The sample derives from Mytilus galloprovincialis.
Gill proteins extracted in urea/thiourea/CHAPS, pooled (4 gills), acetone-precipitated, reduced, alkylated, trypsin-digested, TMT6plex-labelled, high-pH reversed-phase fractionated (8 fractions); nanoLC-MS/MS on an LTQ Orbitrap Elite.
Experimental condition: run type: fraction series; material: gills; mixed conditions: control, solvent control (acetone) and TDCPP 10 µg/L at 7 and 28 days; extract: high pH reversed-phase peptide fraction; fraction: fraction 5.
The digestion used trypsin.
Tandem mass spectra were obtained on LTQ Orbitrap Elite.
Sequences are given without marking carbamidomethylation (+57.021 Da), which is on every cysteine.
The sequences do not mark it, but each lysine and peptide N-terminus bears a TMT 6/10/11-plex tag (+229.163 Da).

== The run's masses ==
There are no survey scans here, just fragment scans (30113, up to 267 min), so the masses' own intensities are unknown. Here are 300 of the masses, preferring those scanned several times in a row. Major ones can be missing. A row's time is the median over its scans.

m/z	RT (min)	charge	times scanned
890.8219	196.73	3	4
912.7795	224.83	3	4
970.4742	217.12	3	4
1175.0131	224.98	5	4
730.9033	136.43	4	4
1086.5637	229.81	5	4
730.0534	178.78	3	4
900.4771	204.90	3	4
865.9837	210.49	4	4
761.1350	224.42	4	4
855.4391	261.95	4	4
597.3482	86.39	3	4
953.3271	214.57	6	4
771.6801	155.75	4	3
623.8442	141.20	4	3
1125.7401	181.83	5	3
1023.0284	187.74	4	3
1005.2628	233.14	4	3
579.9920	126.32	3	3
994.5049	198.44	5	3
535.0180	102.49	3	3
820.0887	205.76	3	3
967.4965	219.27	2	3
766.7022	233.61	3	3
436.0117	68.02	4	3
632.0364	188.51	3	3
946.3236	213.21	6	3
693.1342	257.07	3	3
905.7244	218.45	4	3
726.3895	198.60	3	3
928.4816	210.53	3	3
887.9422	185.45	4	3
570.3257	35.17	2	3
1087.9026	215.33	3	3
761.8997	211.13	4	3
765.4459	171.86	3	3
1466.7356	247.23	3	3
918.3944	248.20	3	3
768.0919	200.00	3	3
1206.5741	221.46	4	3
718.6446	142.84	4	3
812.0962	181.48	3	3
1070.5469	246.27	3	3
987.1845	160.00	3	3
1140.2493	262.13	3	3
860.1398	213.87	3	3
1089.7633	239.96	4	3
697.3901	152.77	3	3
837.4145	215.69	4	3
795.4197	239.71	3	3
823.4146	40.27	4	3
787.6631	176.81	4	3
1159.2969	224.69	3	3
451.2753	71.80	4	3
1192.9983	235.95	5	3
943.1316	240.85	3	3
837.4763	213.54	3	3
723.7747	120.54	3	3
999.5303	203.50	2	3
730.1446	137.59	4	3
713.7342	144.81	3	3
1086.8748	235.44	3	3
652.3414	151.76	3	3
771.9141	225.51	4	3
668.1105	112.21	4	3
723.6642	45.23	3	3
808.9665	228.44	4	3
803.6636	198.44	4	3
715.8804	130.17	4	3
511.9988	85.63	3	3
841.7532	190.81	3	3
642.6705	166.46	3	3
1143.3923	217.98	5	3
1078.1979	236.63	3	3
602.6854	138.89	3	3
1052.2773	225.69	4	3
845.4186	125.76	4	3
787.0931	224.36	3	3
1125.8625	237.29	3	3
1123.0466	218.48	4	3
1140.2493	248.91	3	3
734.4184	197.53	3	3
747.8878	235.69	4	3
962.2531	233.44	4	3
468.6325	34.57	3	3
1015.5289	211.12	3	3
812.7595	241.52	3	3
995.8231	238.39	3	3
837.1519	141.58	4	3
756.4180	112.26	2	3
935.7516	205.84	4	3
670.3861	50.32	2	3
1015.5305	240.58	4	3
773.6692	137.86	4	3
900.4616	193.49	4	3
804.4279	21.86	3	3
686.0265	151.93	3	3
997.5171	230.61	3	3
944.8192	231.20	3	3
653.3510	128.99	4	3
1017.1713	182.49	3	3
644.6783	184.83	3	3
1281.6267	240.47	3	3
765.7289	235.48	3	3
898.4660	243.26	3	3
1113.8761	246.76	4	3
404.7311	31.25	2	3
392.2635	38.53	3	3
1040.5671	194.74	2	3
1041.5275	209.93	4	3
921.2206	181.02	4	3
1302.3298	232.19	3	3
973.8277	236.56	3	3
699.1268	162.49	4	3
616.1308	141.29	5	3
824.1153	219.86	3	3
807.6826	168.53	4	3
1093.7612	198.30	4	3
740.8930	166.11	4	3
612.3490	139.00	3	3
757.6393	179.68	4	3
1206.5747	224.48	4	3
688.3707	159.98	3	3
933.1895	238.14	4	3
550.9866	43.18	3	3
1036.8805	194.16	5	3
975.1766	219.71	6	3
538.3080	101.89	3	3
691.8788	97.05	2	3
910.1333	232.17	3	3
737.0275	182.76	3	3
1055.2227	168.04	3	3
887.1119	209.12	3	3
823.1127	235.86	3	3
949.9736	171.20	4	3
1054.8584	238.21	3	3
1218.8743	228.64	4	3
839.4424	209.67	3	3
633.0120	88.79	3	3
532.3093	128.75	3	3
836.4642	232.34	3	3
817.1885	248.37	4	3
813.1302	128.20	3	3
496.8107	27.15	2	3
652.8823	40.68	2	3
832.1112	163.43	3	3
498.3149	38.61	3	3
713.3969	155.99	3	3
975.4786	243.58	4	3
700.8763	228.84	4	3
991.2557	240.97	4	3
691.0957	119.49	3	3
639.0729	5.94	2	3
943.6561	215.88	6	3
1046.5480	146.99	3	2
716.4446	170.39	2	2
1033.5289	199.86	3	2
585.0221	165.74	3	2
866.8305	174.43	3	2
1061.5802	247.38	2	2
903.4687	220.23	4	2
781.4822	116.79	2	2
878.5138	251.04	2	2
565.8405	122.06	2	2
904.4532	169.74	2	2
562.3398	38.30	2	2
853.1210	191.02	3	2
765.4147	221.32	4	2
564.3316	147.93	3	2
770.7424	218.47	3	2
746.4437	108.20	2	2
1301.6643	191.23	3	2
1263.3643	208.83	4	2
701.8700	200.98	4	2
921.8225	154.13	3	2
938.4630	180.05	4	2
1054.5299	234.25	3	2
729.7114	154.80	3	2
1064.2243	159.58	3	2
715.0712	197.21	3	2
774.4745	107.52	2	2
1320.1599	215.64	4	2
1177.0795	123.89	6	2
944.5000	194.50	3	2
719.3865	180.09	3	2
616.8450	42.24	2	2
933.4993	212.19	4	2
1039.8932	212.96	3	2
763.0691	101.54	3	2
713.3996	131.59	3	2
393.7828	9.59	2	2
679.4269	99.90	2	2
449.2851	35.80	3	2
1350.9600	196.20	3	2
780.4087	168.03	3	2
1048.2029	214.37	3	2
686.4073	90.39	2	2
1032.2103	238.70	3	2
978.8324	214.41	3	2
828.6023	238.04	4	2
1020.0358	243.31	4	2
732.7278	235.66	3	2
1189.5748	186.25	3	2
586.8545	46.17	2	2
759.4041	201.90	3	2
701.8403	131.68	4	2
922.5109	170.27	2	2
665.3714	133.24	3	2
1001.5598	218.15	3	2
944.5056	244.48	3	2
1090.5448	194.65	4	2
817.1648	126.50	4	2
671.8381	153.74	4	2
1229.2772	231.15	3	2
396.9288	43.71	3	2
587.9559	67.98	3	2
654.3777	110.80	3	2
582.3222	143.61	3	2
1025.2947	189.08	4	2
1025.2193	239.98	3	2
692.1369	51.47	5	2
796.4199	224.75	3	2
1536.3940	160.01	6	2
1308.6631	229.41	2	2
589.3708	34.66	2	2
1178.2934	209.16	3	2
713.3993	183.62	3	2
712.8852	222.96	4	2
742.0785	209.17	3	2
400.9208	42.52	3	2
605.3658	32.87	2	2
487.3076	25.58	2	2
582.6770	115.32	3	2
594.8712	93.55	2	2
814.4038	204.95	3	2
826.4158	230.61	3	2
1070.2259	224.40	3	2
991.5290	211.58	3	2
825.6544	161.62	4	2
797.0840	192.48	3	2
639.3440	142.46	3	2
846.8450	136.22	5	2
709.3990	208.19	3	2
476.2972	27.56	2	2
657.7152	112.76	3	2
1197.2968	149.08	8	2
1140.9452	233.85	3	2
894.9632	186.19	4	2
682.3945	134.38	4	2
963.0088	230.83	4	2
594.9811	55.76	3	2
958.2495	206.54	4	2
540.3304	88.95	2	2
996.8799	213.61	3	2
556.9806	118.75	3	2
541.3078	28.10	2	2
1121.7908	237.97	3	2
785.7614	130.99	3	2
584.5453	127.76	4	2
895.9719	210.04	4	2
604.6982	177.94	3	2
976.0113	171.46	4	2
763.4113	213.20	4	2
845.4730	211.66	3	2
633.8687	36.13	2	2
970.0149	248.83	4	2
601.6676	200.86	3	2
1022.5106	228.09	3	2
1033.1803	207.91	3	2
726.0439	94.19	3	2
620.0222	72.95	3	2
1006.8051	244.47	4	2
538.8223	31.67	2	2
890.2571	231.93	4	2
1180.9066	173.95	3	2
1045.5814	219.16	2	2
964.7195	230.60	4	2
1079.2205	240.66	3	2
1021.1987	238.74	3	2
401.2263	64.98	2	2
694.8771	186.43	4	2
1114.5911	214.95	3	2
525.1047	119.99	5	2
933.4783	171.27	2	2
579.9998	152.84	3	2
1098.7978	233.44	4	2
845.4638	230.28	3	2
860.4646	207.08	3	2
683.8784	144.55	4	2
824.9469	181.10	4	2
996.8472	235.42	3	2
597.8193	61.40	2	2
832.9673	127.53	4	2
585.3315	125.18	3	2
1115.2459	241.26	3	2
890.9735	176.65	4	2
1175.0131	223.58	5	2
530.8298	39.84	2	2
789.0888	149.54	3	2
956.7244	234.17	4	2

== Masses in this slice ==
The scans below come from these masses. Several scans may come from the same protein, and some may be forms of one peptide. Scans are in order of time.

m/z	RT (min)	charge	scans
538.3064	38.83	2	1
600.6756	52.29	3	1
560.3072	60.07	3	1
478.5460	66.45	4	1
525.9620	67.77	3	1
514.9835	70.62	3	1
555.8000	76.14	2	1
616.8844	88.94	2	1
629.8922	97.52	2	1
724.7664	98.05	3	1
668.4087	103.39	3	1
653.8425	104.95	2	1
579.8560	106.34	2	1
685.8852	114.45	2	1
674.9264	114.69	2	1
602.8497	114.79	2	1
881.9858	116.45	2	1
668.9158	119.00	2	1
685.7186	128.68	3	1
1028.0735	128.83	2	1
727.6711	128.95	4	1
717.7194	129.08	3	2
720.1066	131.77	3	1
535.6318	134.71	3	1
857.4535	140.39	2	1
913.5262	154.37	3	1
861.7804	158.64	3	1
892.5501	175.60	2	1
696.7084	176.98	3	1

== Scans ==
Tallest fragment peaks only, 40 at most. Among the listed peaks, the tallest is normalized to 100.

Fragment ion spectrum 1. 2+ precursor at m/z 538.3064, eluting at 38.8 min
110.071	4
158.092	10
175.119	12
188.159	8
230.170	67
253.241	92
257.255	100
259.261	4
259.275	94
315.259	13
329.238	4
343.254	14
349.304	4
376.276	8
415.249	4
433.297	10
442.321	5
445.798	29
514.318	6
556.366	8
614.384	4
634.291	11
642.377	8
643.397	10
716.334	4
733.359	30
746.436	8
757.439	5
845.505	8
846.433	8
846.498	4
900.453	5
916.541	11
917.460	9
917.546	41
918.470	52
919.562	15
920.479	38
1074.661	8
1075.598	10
Peptide call: IVGGSNSGR (confidence 99%)
What each peak is: [(158.092, "y1-17"), (175.119, "y1"), (230.170, "intact tag"), (315.259, "a1"), (343.254, "b1"), (442.321, "b2"), (556.366, "b4"), (634.291, "y7"), (643.397, "b5"), (716.334, "y8-17"), (733.359, "y8"), (757.439, "b6"), (1075.598, "p")]

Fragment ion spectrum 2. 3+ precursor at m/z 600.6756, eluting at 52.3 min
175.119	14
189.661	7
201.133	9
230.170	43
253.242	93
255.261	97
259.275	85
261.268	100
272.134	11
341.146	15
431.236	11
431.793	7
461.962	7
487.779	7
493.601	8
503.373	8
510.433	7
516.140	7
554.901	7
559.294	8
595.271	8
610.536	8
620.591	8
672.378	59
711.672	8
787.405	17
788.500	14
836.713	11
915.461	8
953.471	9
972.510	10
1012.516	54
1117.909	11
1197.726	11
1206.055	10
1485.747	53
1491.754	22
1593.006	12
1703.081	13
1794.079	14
Peptide call: SKNPQDLQAANR (confidence 99%)
What each peak is: [(175.119, "y1"), (230.170, "intact tag"), (272.134, "y2-17"), (341.146, "internal-PQD"), (431.236, "y4"), (559.294, "y5"), (672.378, "y6"), (787.405, "y7"), (788.500, "b3"), (915.461, "y8"), (1012.516, "y9")]

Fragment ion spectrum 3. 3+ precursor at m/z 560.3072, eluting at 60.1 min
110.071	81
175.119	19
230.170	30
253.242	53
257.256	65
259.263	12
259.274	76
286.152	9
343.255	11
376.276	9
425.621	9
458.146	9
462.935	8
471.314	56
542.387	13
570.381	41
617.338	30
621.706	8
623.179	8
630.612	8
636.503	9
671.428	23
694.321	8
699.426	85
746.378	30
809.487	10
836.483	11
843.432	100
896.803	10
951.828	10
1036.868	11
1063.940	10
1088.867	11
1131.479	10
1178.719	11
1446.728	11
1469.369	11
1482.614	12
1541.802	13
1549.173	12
Peptide call: LQVEHPESQVQR (confidence 99%)
What each peak is: [(110.071, "immonium H"), (175.119, "y1"), (230.170, "intact tag"), (286.152, "y2-17"), (343.255, "b1"), (471.314, "b2"), (542.387, "a3"), (570.381, "b3"), (617.338, "y5"), (671.428, "a4"), (699.426, "b4"), (746.378, "y6"), (836.483, "b5"), (843.432, "y7")]

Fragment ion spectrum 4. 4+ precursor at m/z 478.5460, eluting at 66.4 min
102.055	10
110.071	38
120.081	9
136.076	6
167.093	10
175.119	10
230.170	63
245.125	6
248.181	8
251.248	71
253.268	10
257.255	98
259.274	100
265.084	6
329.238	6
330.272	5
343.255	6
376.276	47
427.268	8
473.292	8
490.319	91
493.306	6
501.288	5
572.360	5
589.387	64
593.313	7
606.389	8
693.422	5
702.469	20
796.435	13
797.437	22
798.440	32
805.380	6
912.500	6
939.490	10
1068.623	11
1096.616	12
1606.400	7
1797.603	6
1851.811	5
Peptide call: EKHNELIVNK (confidence 99%)
What each peak is: [(102.055, "immonium E"), (110.071, "immonium H"), (230.170, "intact tag"), (376.276, "y1"), (427.268, "b3(2+)"), (473.292, "y2-17"), (490.319, "y2"), (572.360, "y3-17"), (589.387, "y3"), (702.469, "y4"), (1068.623, "a5"), (1096.616, "b5")]

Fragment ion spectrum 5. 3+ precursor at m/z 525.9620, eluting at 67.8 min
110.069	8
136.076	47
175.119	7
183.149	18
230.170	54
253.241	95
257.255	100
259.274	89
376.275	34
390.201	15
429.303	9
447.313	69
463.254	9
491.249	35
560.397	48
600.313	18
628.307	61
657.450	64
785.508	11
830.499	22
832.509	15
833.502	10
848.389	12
Peptide call: CTHYGAPLAK (confidence 99%)
What each peak is: [(110.069, "immonium H"), (136.076, "immonium Y"), (230.170, "intact tag"), (376.275, "y1"), (390.201, "b1"), (429.303, "y2-18"), (447.313, "y2"), (463.254, "a2"), (491.249, "b2"), (560.397, "y3"), (600.313, "a3"), (628.307, "b3"), (657.450, "y4"), (785.508, "y6"), (848.389, "b5")]

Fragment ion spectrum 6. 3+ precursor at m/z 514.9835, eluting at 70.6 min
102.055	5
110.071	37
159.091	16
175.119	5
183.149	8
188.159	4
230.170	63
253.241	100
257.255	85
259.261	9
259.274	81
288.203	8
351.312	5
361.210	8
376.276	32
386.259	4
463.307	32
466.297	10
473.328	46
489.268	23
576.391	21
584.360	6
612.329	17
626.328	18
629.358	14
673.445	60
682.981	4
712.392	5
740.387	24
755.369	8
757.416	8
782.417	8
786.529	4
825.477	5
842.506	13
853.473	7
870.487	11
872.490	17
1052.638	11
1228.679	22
Peptide call: QRDQIPLSK (confidence 99%)
What each peak is: [(230.170, "intact tag"), (376.276, "y1"), (463.307, "y2"), (576.391, "y3"), (584.360, "y8-18(2+)"), (612.329, "b3-17"), (629.358, "b3"), (673.445, "y4"), (740.387, "b4-17"), (757.416, "b4"), (786.529, "y5"), (853.473, "b5-17")]

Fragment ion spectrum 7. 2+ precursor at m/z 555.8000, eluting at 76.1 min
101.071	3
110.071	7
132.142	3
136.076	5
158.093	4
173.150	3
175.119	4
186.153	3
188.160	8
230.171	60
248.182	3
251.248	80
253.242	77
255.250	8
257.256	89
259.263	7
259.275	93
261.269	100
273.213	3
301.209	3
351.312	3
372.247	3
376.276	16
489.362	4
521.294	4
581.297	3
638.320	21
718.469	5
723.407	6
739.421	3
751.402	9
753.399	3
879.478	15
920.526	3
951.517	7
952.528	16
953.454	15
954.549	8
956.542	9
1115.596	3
Peptide call: GMYGLQGR (confidence 90%)
What each peak is: [(101.071, "immonium Q"), (136.076, "immonium Y"), (158.093, "y1-17"), (175.119, "y1"), (230.171, "intact tag"), (581.297, "b3"), (638.320, "b4"), (723.407, "a5"), (751.402, "b5")]

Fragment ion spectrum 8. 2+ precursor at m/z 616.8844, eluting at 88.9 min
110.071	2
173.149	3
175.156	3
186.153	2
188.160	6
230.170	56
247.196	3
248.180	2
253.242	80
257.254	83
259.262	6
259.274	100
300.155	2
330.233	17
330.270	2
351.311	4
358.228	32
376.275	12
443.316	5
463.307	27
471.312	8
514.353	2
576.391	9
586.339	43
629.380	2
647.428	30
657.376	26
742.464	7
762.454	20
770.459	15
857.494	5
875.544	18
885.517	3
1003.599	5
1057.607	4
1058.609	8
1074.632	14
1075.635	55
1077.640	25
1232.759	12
Peptide call: QIDAISK (confidence 99%)
What each peak is: [(230.170, "intact tag"), (300.155, "internal-IDA"), (330.233, "a1"), (358.228, "b1"), (376.275, "y1"), (443.316, "a2"), (463.307, "y2"), (471.312, "b2"), (576.391, "y3"), (586.339, "b3"), (629.380, "a4"), (647.428, "y4"), (657.376, "b4"), (742.464, "a5"), (762.454, "y5"), (770.459, "b5"), (857.494, "b6"), (875.544, "y6"), (1232.759, "p")]

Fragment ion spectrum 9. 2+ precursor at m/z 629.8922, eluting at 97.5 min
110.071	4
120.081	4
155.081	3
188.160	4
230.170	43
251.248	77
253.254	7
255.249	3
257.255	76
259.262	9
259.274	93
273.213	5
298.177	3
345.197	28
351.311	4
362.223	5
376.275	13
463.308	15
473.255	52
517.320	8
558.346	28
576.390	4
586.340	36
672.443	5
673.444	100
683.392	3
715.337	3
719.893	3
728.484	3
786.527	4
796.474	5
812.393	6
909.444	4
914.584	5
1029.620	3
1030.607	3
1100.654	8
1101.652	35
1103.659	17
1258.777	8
Compared with scan 6, this peptide measures about 284.16 Da lighter. Shared peaks include scan 6's y1, y2, y3, y4 and y5. Shifted by that mass: that scan's b3 to 345.197 (b1 here), b4 to 473.255 (b2 here).
Peptide call: DQIPLSK (confidence 99%)
What each peak is: [(230.170, "intact tag"), (298.177, "internal-PLS"), (345.197, "b1"), (376.275, "y1"), (463.308, "y2"), (473.255, "b2"), (558.346, "a3"), (576.390, "y3"), (586.340, "b3"), (673.444, "y4"), (683.392, "b4"), (786.527, "y5"), (796.474, "b5"), (914.584, "y6"), (1258.777, "p")]

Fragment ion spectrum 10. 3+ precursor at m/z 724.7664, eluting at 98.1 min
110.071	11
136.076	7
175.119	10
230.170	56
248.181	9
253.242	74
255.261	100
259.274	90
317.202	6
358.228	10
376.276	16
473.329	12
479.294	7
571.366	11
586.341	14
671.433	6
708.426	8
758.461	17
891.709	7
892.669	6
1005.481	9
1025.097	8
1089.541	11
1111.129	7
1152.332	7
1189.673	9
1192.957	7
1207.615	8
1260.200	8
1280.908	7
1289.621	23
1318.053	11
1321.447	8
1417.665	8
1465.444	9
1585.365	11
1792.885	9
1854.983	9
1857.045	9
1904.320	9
Relative to scan 8, the neutral mass is about 939.52 Da heavier. The peaks in common include that scan's b1, b3 and y1.
Peptide call: QIDAISKEAPSTPK (confidence 90%)
What each peak is: [(230.170, "intact tag"), (358.228, "b1"), (376.276, "y1"), (473.329, "y2"), (586.341, "b3"), (758.461, "y5")]

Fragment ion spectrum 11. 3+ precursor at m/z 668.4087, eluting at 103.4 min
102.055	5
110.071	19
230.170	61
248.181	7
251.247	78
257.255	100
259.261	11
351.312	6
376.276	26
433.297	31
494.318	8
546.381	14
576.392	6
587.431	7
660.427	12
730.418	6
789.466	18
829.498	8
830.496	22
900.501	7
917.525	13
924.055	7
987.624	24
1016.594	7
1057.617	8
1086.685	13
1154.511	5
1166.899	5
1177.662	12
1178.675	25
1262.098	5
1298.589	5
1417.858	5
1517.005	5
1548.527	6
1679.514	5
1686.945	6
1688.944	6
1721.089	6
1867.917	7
Peptide call: KALTDVQENIGK (confidence 99%)
What each peak is: [(102.055, "immonium E"), (230.170, "intact tag"), (376.276, "y1"), (433.297, "y2"), (494.318, "b5(2+)"), (546.381, "y3"), (587.431, "b1"), (660.427, "y4"), (789.466, "y5"), (900.501, "y6-17"), (917.525, "y6"), (987.624, "b5"), (1016.594, "y7"), (1086.685, "b6")]

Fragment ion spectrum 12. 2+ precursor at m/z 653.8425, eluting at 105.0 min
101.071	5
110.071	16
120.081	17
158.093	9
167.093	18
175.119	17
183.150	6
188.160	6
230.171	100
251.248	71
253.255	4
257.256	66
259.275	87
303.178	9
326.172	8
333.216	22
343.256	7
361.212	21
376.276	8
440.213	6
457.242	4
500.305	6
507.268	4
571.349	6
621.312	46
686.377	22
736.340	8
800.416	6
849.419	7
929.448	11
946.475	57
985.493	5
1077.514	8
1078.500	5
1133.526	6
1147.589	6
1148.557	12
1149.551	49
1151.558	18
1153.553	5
Peptide call: MPLDNQGFR (confidence 99%)
What each peak is: [(101.071, "immonium Q"), (120.081, "immonium F"), (158.093, "y1-17"), (175.119, "y1"), (230.171, "intact tag"), (326.172, "internal-PLD"), (333.216, "a1"), (361.212, "b1"), (440.213, "internal-PLDN"), (507.268, "y4"), (571.349, "b3"), (621.312, "y5"), (686.377, "b4"), (736.340, "y6"), (800.416, "b5"), (849.419, "y7"), (929.448, "y8-17"), (946.475, "y8"), (985.493, "b7")]

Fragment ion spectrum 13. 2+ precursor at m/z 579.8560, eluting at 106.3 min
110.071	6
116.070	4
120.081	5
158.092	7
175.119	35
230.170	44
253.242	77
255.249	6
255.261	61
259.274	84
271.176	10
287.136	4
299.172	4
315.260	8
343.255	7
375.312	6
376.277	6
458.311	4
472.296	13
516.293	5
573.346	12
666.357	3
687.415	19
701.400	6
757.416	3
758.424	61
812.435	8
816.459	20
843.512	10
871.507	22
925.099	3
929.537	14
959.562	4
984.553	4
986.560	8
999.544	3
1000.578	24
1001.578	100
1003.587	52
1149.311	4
Peptide call: LETQGLLR (confidence 99%)
What each peak is: [(158.092, "y1-17"), (175.119, "y1"), (230.170, "intact tag"), (271.176, "y2-17"), (287.136, "internal-TQG"), (299.172, "internal-QGL"), (315.260, "a1"), (343.255, "b1"), (458.311, "y4"), (472.296, "b2"), (573.346, "b3"), (687.415, "y6"), (701.400, "b4"), (758.424, "b5"), (816.459, "y7"), (843.512, "a6"), (871.507, "b6")]

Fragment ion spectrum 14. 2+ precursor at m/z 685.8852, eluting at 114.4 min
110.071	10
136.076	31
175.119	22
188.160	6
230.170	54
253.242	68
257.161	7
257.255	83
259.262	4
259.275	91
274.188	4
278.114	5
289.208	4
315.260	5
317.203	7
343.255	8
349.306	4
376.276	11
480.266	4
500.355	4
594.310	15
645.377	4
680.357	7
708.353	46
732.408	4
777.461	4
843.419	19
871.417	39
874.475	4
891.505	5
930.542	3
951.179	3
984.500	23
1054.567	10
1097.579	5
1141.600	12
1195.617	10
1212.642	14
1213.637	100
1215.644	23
Peptide call: SYNNYLIVR (confidence 99%)
What each peak is: [(136.076, "immonium Y"), (175.119, "y1"), (230.170, "intact tag"), (257.161, "y2-17"), (274.188, "y2"), (289.208, "a1"), (317.203, "b1"), (480.266, "b2"), (500.355, "y4"), (594.310, "b3"), (680.357, "a4"), (708.353, "b4"), (777.461, "y6"), (843.419, "a5"), (871.417, "b5"), (874.475, "y7-17"), (891.505, "y7"), (984.500, "b6"), (1054.567, "y8"), (1097.579, "b7")]

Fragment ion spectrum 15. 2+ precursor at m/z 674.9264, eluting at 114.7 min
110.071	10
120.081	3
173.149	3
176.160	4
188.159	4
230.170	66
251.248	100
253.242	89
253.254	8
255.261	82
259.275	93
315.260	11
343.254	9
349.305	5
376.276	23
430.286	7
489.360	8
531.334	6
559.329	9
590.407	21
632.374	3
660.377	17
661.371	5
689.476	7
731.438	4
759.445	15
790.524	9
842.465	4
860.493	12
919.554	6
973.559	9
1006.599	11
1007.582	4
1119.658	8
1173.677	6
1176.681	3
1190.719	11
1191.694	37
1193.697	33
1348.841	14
Peptide call: LSETVTLK (confidence 99%)
What each peak is: [(230.170, "intact tag"), (315.260, "a1"), (343.254, "b1"), (376.276, "y1"), (430.286, "b2"), (489.360, "y2"), (531.334, "a3"), (559.329, "b3"), (590.407, "y3"), (660.377, "b4"), (689.476, "y4"), (759.445, "b5"), (790.524, "y5"), (860.493, "b6"), (1006.599, "y7"), (1348.841, "p")]

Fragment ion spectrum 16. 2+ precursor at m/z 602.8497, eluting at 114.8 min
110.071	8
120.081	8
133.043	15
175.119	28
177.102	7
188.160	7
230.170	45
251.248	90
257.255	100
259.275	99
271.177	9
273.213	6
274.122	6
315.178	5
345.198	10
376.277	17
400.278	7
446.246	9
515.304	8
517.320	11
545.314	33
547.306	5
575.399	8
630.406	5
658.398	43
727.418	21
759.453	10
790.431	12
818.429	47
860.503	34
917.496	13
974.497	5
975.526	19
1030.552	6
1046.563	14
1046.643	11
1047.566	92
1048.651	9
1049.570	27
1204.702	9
Peptide call: DTVLCVIR (confidence 99%)
What each peak is: [(133.043, "immonium C(cam)"), (175.119, "y1"), (230.170, "intact tag"), (271.177, "y2-17"), (345.198, "b1"), (446.246, "b2"), (517.320, "a3"), (545.314, "b3"), (547.306, "y4"), (630.406, "a4"), (658.398, "b4"), (759.453, "y6"), (790.431, "a5"), (818.429, "b5"), (860.503, "y7"), (917.496, "b6")]

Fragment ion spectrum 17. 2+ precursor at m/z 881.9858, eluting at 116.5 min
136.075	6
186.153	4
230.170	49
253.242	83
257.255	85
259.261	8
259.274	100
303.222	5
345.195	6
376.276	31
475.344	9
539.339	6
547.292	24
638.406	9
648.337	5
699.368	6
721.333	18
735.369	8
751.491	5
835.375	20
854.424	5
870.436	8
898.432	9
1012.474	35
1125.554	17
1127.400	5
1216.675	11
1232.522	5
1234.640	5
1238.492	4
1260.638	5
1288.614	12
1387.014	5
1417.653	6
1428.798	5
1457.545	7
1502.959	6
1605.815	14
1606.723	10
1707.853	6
Peptide call: TTDTSYNLYVK (confidence 99%)
What each peak is: [(136.075, "immonium Y"), (230.170, "intact tag"), (303.222, "a1"), (376.276, "y1"), (475.344, "y2"), (547.292, "b3"), (638.406, "y3"), (648.337, "b4"), (735.369, "b5"), (751.491, "y4"), (870.436, "a6"), (898.432, "b6"), (1012.474, "b7"), (1125.554, "b8"), (1216.675, "y8"), (1288.614, "b9")]

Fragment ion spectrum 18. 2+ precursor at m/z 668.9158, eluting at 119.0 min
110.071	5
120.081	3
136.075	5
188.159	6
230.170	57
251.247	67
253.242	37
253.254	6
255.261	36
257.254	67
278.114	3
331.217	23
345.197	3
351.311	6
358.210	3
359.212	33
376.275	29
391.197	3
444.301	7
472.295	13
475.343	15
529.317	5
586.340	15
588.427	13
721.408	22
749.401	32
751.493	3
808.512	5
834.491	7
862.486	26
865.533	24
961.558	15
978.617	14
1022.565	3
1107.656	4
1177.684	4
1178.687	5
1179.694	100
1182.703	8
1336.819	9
Peptide call: EIGGYIVK (confidence 98%)
What each peak is: [(136.075, "immonium Y"), (230.170, "intact tag"), (278.114, "internal-GGY"), (331.217, "a1"), (359.212, "b1"), (376.275, "y1"), (391.197, "internal-IGGY"), (444.301, "a2"), (472.295, "b2"), (475.343, "y2"), (529.317, "b3"), (586.340, "b4"), (588.427, "y3"), (721.408, "a5"), (749.401, "b5"), (751.493, "y4"), (808.512, "y5"), (834.491, "a6"), (862.486, "b6"), (865.533, "y6"), (961.558, "b7"), (978.617, "y7"), (1336.819, "p")]

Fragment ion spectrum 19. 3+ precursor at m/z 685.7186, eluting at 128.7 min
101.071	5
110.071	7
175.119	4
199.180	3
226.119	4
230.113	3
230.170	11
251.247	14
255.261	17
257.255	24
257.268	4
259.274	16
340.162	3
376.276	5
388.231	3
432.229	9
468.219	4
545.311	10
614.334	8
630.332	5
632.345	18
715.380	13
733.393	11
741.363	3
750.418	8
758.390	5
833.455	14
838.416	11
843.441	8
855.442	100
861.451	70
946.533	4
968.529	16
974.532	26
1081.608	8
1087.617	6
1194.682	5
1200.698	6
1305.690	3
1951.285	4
Peptide call: DSLSTQIIIPQNQVNR (confidence 99%)
What each peak is: [(101.071, "immonium Q"), (175.119, "y1"), (226.119, "internal-PQ"), (230.113, "internal-TQ"), (230.170, "intact tag"), (340.162, "internal-PQN"), (388.231, "y3"), (432.229, "b2"), (468.219, "internal-PQNQ"), (545.311, "b3"), (614.334, "b4-18"), (630.332, "y5"), (632.345, "b4"), (715.380, "b5-18"), (733.393, "b5"), (741.363, "y6-17"), (758.390, "y6"), (833.455, "a6"), (838.416, "y7-17"), (843.441, "b6-18"), (855.442, "y7"), (861.451, "b6"), (946.533, "a7"), (968.529, "y8"), (974.532, "b7"), (1081.608, "y9"), (1087.617, "b8"), (1194.682, "y10"), (1200.698, "b9")]

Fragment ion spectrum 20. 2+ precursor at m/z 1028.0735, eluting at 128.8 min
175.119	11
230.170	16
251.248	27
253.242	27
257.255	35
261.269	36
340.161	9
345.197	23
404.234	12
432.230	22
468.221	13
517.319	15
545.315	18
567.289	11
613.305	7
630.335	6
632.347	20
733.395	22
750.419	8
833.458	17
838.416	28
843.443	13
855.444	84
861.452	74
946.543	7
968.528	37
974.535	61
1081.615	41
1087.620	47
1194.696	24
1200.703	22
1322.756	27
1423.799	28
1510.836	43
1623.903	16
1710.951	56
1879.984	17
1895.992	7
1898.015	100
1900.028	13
Same neutral mass as scan 19, in a different charge state and at about the same time. The peaks in common include that scan's b8, b9, y1, y5, y7, y8, y9 and y10.
Peptide call: DSLSTQIIIPQNQVNR (confidence 99%)
What each peak is: [(175.119, "y1"), (230.170, "intact tag"), (340.161, "internal-PQN"), (345.197, "b1"), (404.234, "a2"), (432.230, "b2"), (468.221, "internal-PQNQ"), (517.319, "a3"), (545.315, "b3"), (567.289, "internal-PQNQV"), (613.305, "y5-17"), (630.335, "y5"), (632.347, "b4"), (733.395, "b5"), (833.458, "a6"), (838.416, "y7-17"), (843.443, "b6-18"), (855.444, "y7"), (861.452, "b6"), (946.543, "a7"), (968.528, "y8"), (974.535, "b7"), (1081.615, "y9"), (1087.620, "b8"), (1194.696, "y10"), (1200.703, "b9"), (1322.756, "y11"), (1423.799, "y12"), (1510.836, "y13"), (1710.951, "y15")]

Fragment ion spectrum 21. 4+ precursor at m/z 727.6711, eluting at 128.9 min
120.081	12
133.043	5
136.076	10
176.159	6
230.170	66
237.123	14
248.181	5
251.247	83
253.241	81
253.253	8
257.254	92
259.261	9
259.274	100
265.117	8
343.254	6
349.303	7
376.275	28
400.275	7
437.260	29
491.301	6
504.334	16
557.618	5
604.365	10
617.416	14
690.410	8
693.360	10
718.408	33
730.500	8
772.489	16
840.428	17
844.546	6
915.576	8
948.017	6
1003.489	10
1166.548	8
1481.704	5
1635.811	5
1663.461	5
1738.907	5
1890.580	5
Peptide call: EKNAIFEDDDKANLLQK (confidence 90%)
What each peak is: [(120.081, "immonium F"), (230.170, "intact tag"), (376.275, "y1"), (504.334, "y2"), (617.416, "y3"), (730.500, "y4"), (844.546, "y5"), (915.576, "y6"), (1635.811, "b10")]
Likely co-fragmented peptide: LFNNHCYYFSDDK (3+, m/z 727.69): y2 491.301, b3 604.365, y4 693.360, b4 718.408, y5 840.428, y6 1003.489, y7 1166.548

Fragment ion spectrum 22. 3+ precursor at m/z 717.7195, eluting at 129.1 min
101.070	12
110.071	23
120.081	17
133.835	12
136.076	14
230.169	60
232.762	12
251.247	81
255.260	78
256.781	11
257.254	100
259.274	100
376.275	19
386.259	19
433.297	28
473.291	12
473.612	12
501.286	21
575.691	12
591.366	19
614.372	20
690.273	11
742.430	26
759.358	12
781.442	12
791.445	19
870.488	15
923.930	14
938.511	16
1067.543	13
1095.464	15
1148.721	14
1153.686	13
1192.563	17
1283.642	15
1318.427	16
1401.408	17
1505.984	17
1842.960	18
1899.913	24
Peptide call: AEALQQGASQFEASAGK (confidence 99%)
What each peak is: [(101.070, "immonium Q"), (120.081, "immonium F"), (230.169, "intact tag"), (376.275, "y1"), (433.297, "y2"), (473.291, "a3"), (501.286, "b3"), (591.366, "y4"), (614.372, "b4"), (742.430, "b5"), (791.445, "y6"), (870.488, "b6"), (938.511, "y7")]

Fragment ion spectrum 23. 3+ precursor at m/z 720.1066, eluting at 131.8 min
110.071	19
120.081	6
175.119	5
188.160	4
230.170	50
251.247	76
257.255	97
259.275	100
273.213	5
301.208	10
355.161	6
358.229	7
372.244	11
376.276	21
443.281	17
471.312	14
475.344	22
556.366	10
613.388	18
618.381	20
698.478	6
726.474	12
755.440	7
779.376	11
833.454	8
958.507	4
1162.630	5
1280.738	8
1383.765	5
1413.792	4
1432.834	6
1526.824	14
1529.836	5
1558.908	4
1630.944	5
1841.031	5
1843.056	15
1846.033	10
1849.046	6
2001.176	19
Peptide call: AAALGILEKNEDVK (confidence 99%)
What each peak is: [(230.170, "intact tag"), (273.213, "a1"), (301.208, "b1"), (372.244, "b2"), (376.276, "y1"), (443.281, "b3"), (475.344, "y2"), (556.366, "b4"), (613.388, "b5"), (698.478, "a6"), (726.474, "b6"), (833.454, "y5"), (1432.834, "y8")]

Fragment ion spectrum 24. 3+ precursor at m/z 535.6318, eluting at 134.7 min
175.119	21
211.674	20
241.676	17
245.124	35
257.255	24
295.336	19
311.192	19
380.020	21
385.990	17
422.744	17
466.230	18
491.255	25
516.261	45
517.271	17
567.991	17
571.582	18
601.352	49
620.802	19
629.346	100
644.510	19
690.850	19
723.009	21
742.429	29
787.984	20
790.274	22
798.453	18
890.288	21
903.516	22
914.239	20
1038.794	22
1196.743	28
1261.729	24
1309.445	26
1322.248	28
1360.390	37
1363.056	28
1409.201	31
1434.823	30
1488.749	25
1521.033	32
Peptide call: GGDGLLQSLTATSR (confidence 90%)
What each peak is: [(175.119, "y1"), (245.124, "y2-17"), (516.261, "b4"), (517.271, "y5-18"), (601.352, "a5"), (629.346, "b5"), (742.429, "b6")]

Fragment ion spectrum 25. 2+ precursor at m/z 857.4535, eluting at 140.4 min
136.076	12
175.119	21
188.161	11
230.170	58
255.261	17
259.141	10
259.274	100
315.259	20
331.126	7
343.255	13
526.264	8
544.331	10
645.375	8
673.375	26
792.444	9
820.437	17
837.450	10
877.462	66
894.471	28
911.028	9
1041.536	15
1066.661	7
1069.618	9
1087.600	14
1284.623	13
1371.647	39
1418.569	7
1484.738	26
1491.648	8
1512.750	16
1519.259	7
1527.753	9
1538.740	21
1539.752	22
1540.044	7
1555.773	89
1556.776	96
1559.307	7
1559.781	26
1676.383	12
Peptide call: LSNEFGPITSYTR (confidence 99%)
What each peak is: [(136.076, "immonium Y"), (175.119, "y1"), (230.170, "intact tag"), (259.141, "y2-17"), (315.259, "a1"), (331.126, "internal-SNE"), (343.255, "b1"), (526.264, "y4"), (544.331, "b3"), (645.375, "a4"), (673.375, "b4"), (792.444, "a5"), (820.437, "b5"), (837.450, "y7"), (877.462, "b6"), (894.471, "y8"), (1041.536, "y9"), (1087.600, "b8"), (1284.623, "y11"), (1371.647, "y12")]

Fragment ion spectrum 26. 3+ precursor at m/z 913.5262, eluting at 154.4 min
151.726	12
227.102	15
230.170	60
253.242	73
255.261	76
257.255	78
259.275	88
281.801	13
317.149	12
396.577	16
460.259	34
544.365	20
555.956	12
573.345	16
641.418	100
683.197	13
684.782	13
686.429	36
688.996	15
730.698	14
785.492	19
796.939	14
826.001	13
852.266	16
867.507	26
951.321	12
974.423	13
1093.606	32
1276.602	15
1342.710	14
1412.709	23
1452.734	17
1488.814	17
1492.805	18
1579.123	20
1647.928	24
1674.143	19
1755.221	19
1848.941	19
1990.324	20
Peptide call: ETLLVMSGLKDPEPEPPAK (confidence 90%)
What each peak is: [(230.170, "intact tag"), (460.259, "b2"), (544.365, "y3"), (573.345, "b3"), (641.418, "y4"), (686.429, "b4"), (785.492, "b5"), (867.507, "y6"), (1093.606, "y8")]

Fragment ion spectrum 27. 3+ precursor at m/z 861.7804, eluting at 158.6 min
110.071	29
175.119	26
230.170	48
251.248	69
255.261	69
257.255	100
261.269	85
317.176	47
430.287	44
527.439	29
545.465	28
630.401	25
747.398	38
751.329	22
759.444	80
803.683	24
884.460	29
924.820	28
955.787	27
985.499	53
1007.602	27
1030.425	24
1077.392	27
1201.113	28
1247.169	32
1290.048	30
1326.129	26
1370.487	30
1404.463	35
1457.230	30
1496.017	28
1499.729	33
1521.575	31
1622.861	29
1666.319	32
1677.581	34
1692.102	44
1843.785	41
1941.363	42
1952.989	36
Peptide call: LSVTEPIN[+0.9840]GWGDVTHDSIGTVR (confidence 90%)
What each peak is: [(110.071, "immonium H"), (175.119, "y1"), (230.170, "intact tag"), (430.287, "b2"), (630.401, "b4"), (747.398, "y7"), (759.444, "b5"), (884.460, "y8"), (985.499, "y9"), (1499.729, "b12")]

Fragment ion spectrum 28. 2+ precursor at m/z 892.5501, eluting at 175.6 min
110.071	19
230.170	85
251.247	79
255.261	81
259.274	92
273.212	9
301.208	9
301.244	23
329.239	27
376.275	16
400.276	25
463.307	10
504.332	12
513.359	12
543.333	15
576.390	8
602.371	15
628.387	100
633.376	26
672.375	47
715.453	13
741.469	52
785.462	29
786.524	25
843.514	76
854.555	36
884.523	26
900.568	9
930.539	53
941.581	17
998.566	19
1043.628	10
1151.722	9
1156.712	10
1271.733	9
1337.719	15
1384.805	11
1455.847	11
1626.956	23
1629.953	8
Peptide call: VALDLISPIEQK (confidence 99%)
What each peak is: [(230.170, "intact tag"), (301.244, "a1"), (329.239, "b1"), (376.275, "y1"), (400.276, "b2"), (504.332, "y2"), (513.359, "b3"), (628.387, "b4"), (633.376, "y3"), (741.469, "b5"), (843.514, "y5"), (854.555, "b6"), (930.539, "y6"), (941.581, "b7"), (1043.628, "y7"), (1151.722, "b9"), (1156.712, "y8"), (1271.733, "y9"), (1455.847, "y11")]

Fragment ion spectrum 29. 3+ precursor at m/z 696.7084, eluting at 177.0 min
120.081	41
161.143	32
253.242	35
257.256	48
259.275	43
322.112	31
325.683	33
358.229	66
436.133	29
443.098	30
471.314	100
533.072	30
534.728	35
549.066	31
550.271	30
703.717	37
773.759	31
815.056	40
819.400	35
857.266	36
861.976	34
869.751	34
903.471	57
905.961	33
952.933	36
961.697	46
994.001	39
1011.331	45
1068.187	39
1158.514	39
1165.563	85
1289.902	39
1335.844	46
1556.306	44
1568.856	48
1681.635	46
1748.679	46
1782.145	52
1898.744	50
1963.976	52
Peptide call: QLPINGADFENVCILR (confidence 90%)
What each peak is: [(120.081, "immonium F"), (358.229, "b1"), (471.314, "b2"), (903.471, "y7"), (1165.563, "y9")]

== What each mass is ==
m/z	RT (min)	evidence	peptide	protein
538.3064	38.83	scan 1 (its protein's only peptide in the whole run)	IVGGSNSGR	SRCR domain-containing protein (A0A8B6GSU9) (rests on one peptide)
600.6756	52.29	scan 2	SKNPQDLQAANR	ADP-ribosylation factor-binding protein GGA (A0A8B6GKH9)
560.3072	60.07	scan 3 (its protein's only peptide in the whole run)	LQVEHPESQVQR	CSN12-like protein (A0A8B6HBD8) (rests on one peptide)
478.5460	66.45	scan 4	EKHNELIVNK	Gasdermin pore forming domain-containing protein (A0A8B6CLD1)
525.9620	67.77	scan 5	CTHYGAPLAK	Rieske domain-containing protein (A0A8B6CDT6)
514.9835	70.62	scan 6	QRDQIPLSK	Major vault protein (A0A8B6H5L2)
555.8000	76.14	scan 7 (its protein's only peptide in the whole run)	GMYGLQGR	SAM domain-containing protein (A0A3L5TT24) (rests on one peptide)
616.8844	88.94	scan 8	QIDAISK	Uncharacterized protein (A0A8B6C5U0)
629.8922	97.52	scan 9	DQIPLSK	Major vault protein (A0A8B6H5L2)
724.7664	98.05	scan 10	QIDAISKEAPSTPK	Uncharacterized protein (A0A8B6C5U0)
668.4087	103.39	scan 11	KALTDVQENIGK	C-type lectin domain-containing protein (A0A8B6CI18)
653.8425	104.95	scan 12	MPLDNQGFR	Uncharacterized protein (A0A8B6HRU8)
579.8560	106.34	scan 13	LETQGLLR	Major vault protein (A0A8B6H5L2)
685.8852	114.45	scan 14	SYNNYLIVR	Uncharacterized protein (A0A8B6HRU8)
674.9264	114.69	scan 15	LSETVTLK	Uncharacterized protein (A0A8B6CXQ1)
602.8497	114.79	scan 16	DTVLCVIR	Gasdermin pore forming domain-containing protein (A0A8B6CLD1)
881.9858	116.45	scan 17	TTDTSYNLYVK	Uncharacterized protein (A0A8B6HRU8)
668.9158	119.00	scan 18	EIGGYIVK	C-type lectin domain-containing protein (A0A8B6CI18)
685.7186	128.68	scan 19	DSLSTQIIIPQNQVNR	Rab GDP dissociation inhibitor (A0A8B6BG90)
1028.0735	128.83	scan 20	DSLSTQIIIPQNQVNR	Rab GDP dissociation inhibitor (A0A8B6BG90)
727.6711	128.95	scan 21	EKNAIFEDDDKANLLQK	ADP-ribosylation factor-binding protein GGA (A0A8B6GKH9)
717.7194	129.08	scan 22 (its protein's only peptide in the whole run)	AEALQQGASQFEASAGK	Vesicle-associated membrane protein 3 (A0A8B6GH37) (rests on one peptide)
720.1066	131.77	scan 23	AAALGILEKNEDVK	Rieske domain-containing protein (A0A8B6CDT6)
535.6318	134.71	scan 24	GGDGLLQSLTATSR	Uncharacterized protein (A0A8B6CXQ1)
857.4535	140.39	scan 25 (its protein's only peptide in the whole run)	LSNEFGPITSYTR	Uncharacterized protein (A0A8B6DED3) (rests on one peptide)
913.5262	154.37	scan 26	ETLLVMSGLKDPEPEPPAK	Uncharacterized protein (A0A8B6C5U0)
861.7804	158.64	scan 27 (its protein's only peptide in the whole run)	LSVTEPIN[+0.9840]GWGDVTHDSIGTVR	B box-type domain-containing protein (A0A8B6FTZ3) (rests on one peptide)
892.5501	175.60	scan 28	VALDLISPIEQK	Rab GDP dissociation inhibitor (A0A8B6BG90)
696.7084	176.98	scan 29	QLPINGADFENVCILR	Rieske domain-containing protein (A0A8B6CDT6)

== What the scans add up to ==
- Scans 2 and 21: 2 peptides of ADP-ribosylation factor-binding protein GGA (MGAL_10B002158, A0A8B6GKH9). These scans cover residues 164-180 and 184-195 of its 696 residues.
- Scans 4 and 16: 2 peptides of Gasdermin pore forming domain-containing protein (MGAL_10B018591, A0A8B6CLD1). These scans cover residues 245-252 and 417-426 of its 525 residues.
- Scans 5, 23 and 29: 3 peptides of Rieske domain-containing protein (MGAL_10B086507, A0A8B6CDT6). These scans cover residues 437-446, 626-641 and 835-848 of its 939 residues.
- Scans 6, 9 and 13: 3 peptides of Major vault protein (MGAL_10B015705, A0A8B6H5L2). These scans cover residues 211-219 and 588-595 of its 684 residues.
- Scans 8, 10 and 26: 3 peptides of Uncharacterized protein (MGAL_10B086790, A0A8B6C5U0). These scans cover residues 31-49 and 87-100 of its 209 residues.
- Scans 11 and 18: 2 peptides of C-type lectin domain-containing protein (MGAL_10B015065, A0A8B6CI18). These scans cover residues 36-47 and 119-126 of its 216 residues.
- Scans 12, 14 and 17: 3 peptides of Uncharacterized protein (MGAL_10B087800, A0A8B6HRU8). These scans cover residues 289-297, 2014-2024 and 2595-2603 of its 2948 residues.
- Scans 15 and 24: 2 peptides of Uncharacterized protein (MGAL_10B001404, A0A8B6CXQ1). These scans cover residues 164-171 and 242-255 of its 302 residues.
- Scans 19, 20 and 28: 2 peptides of Rab GDP dissociation inhibitor (MGAL_10B006587, A0A8B6BG90). These scans cover residues 312-327 and 367-378 of its 440 residues.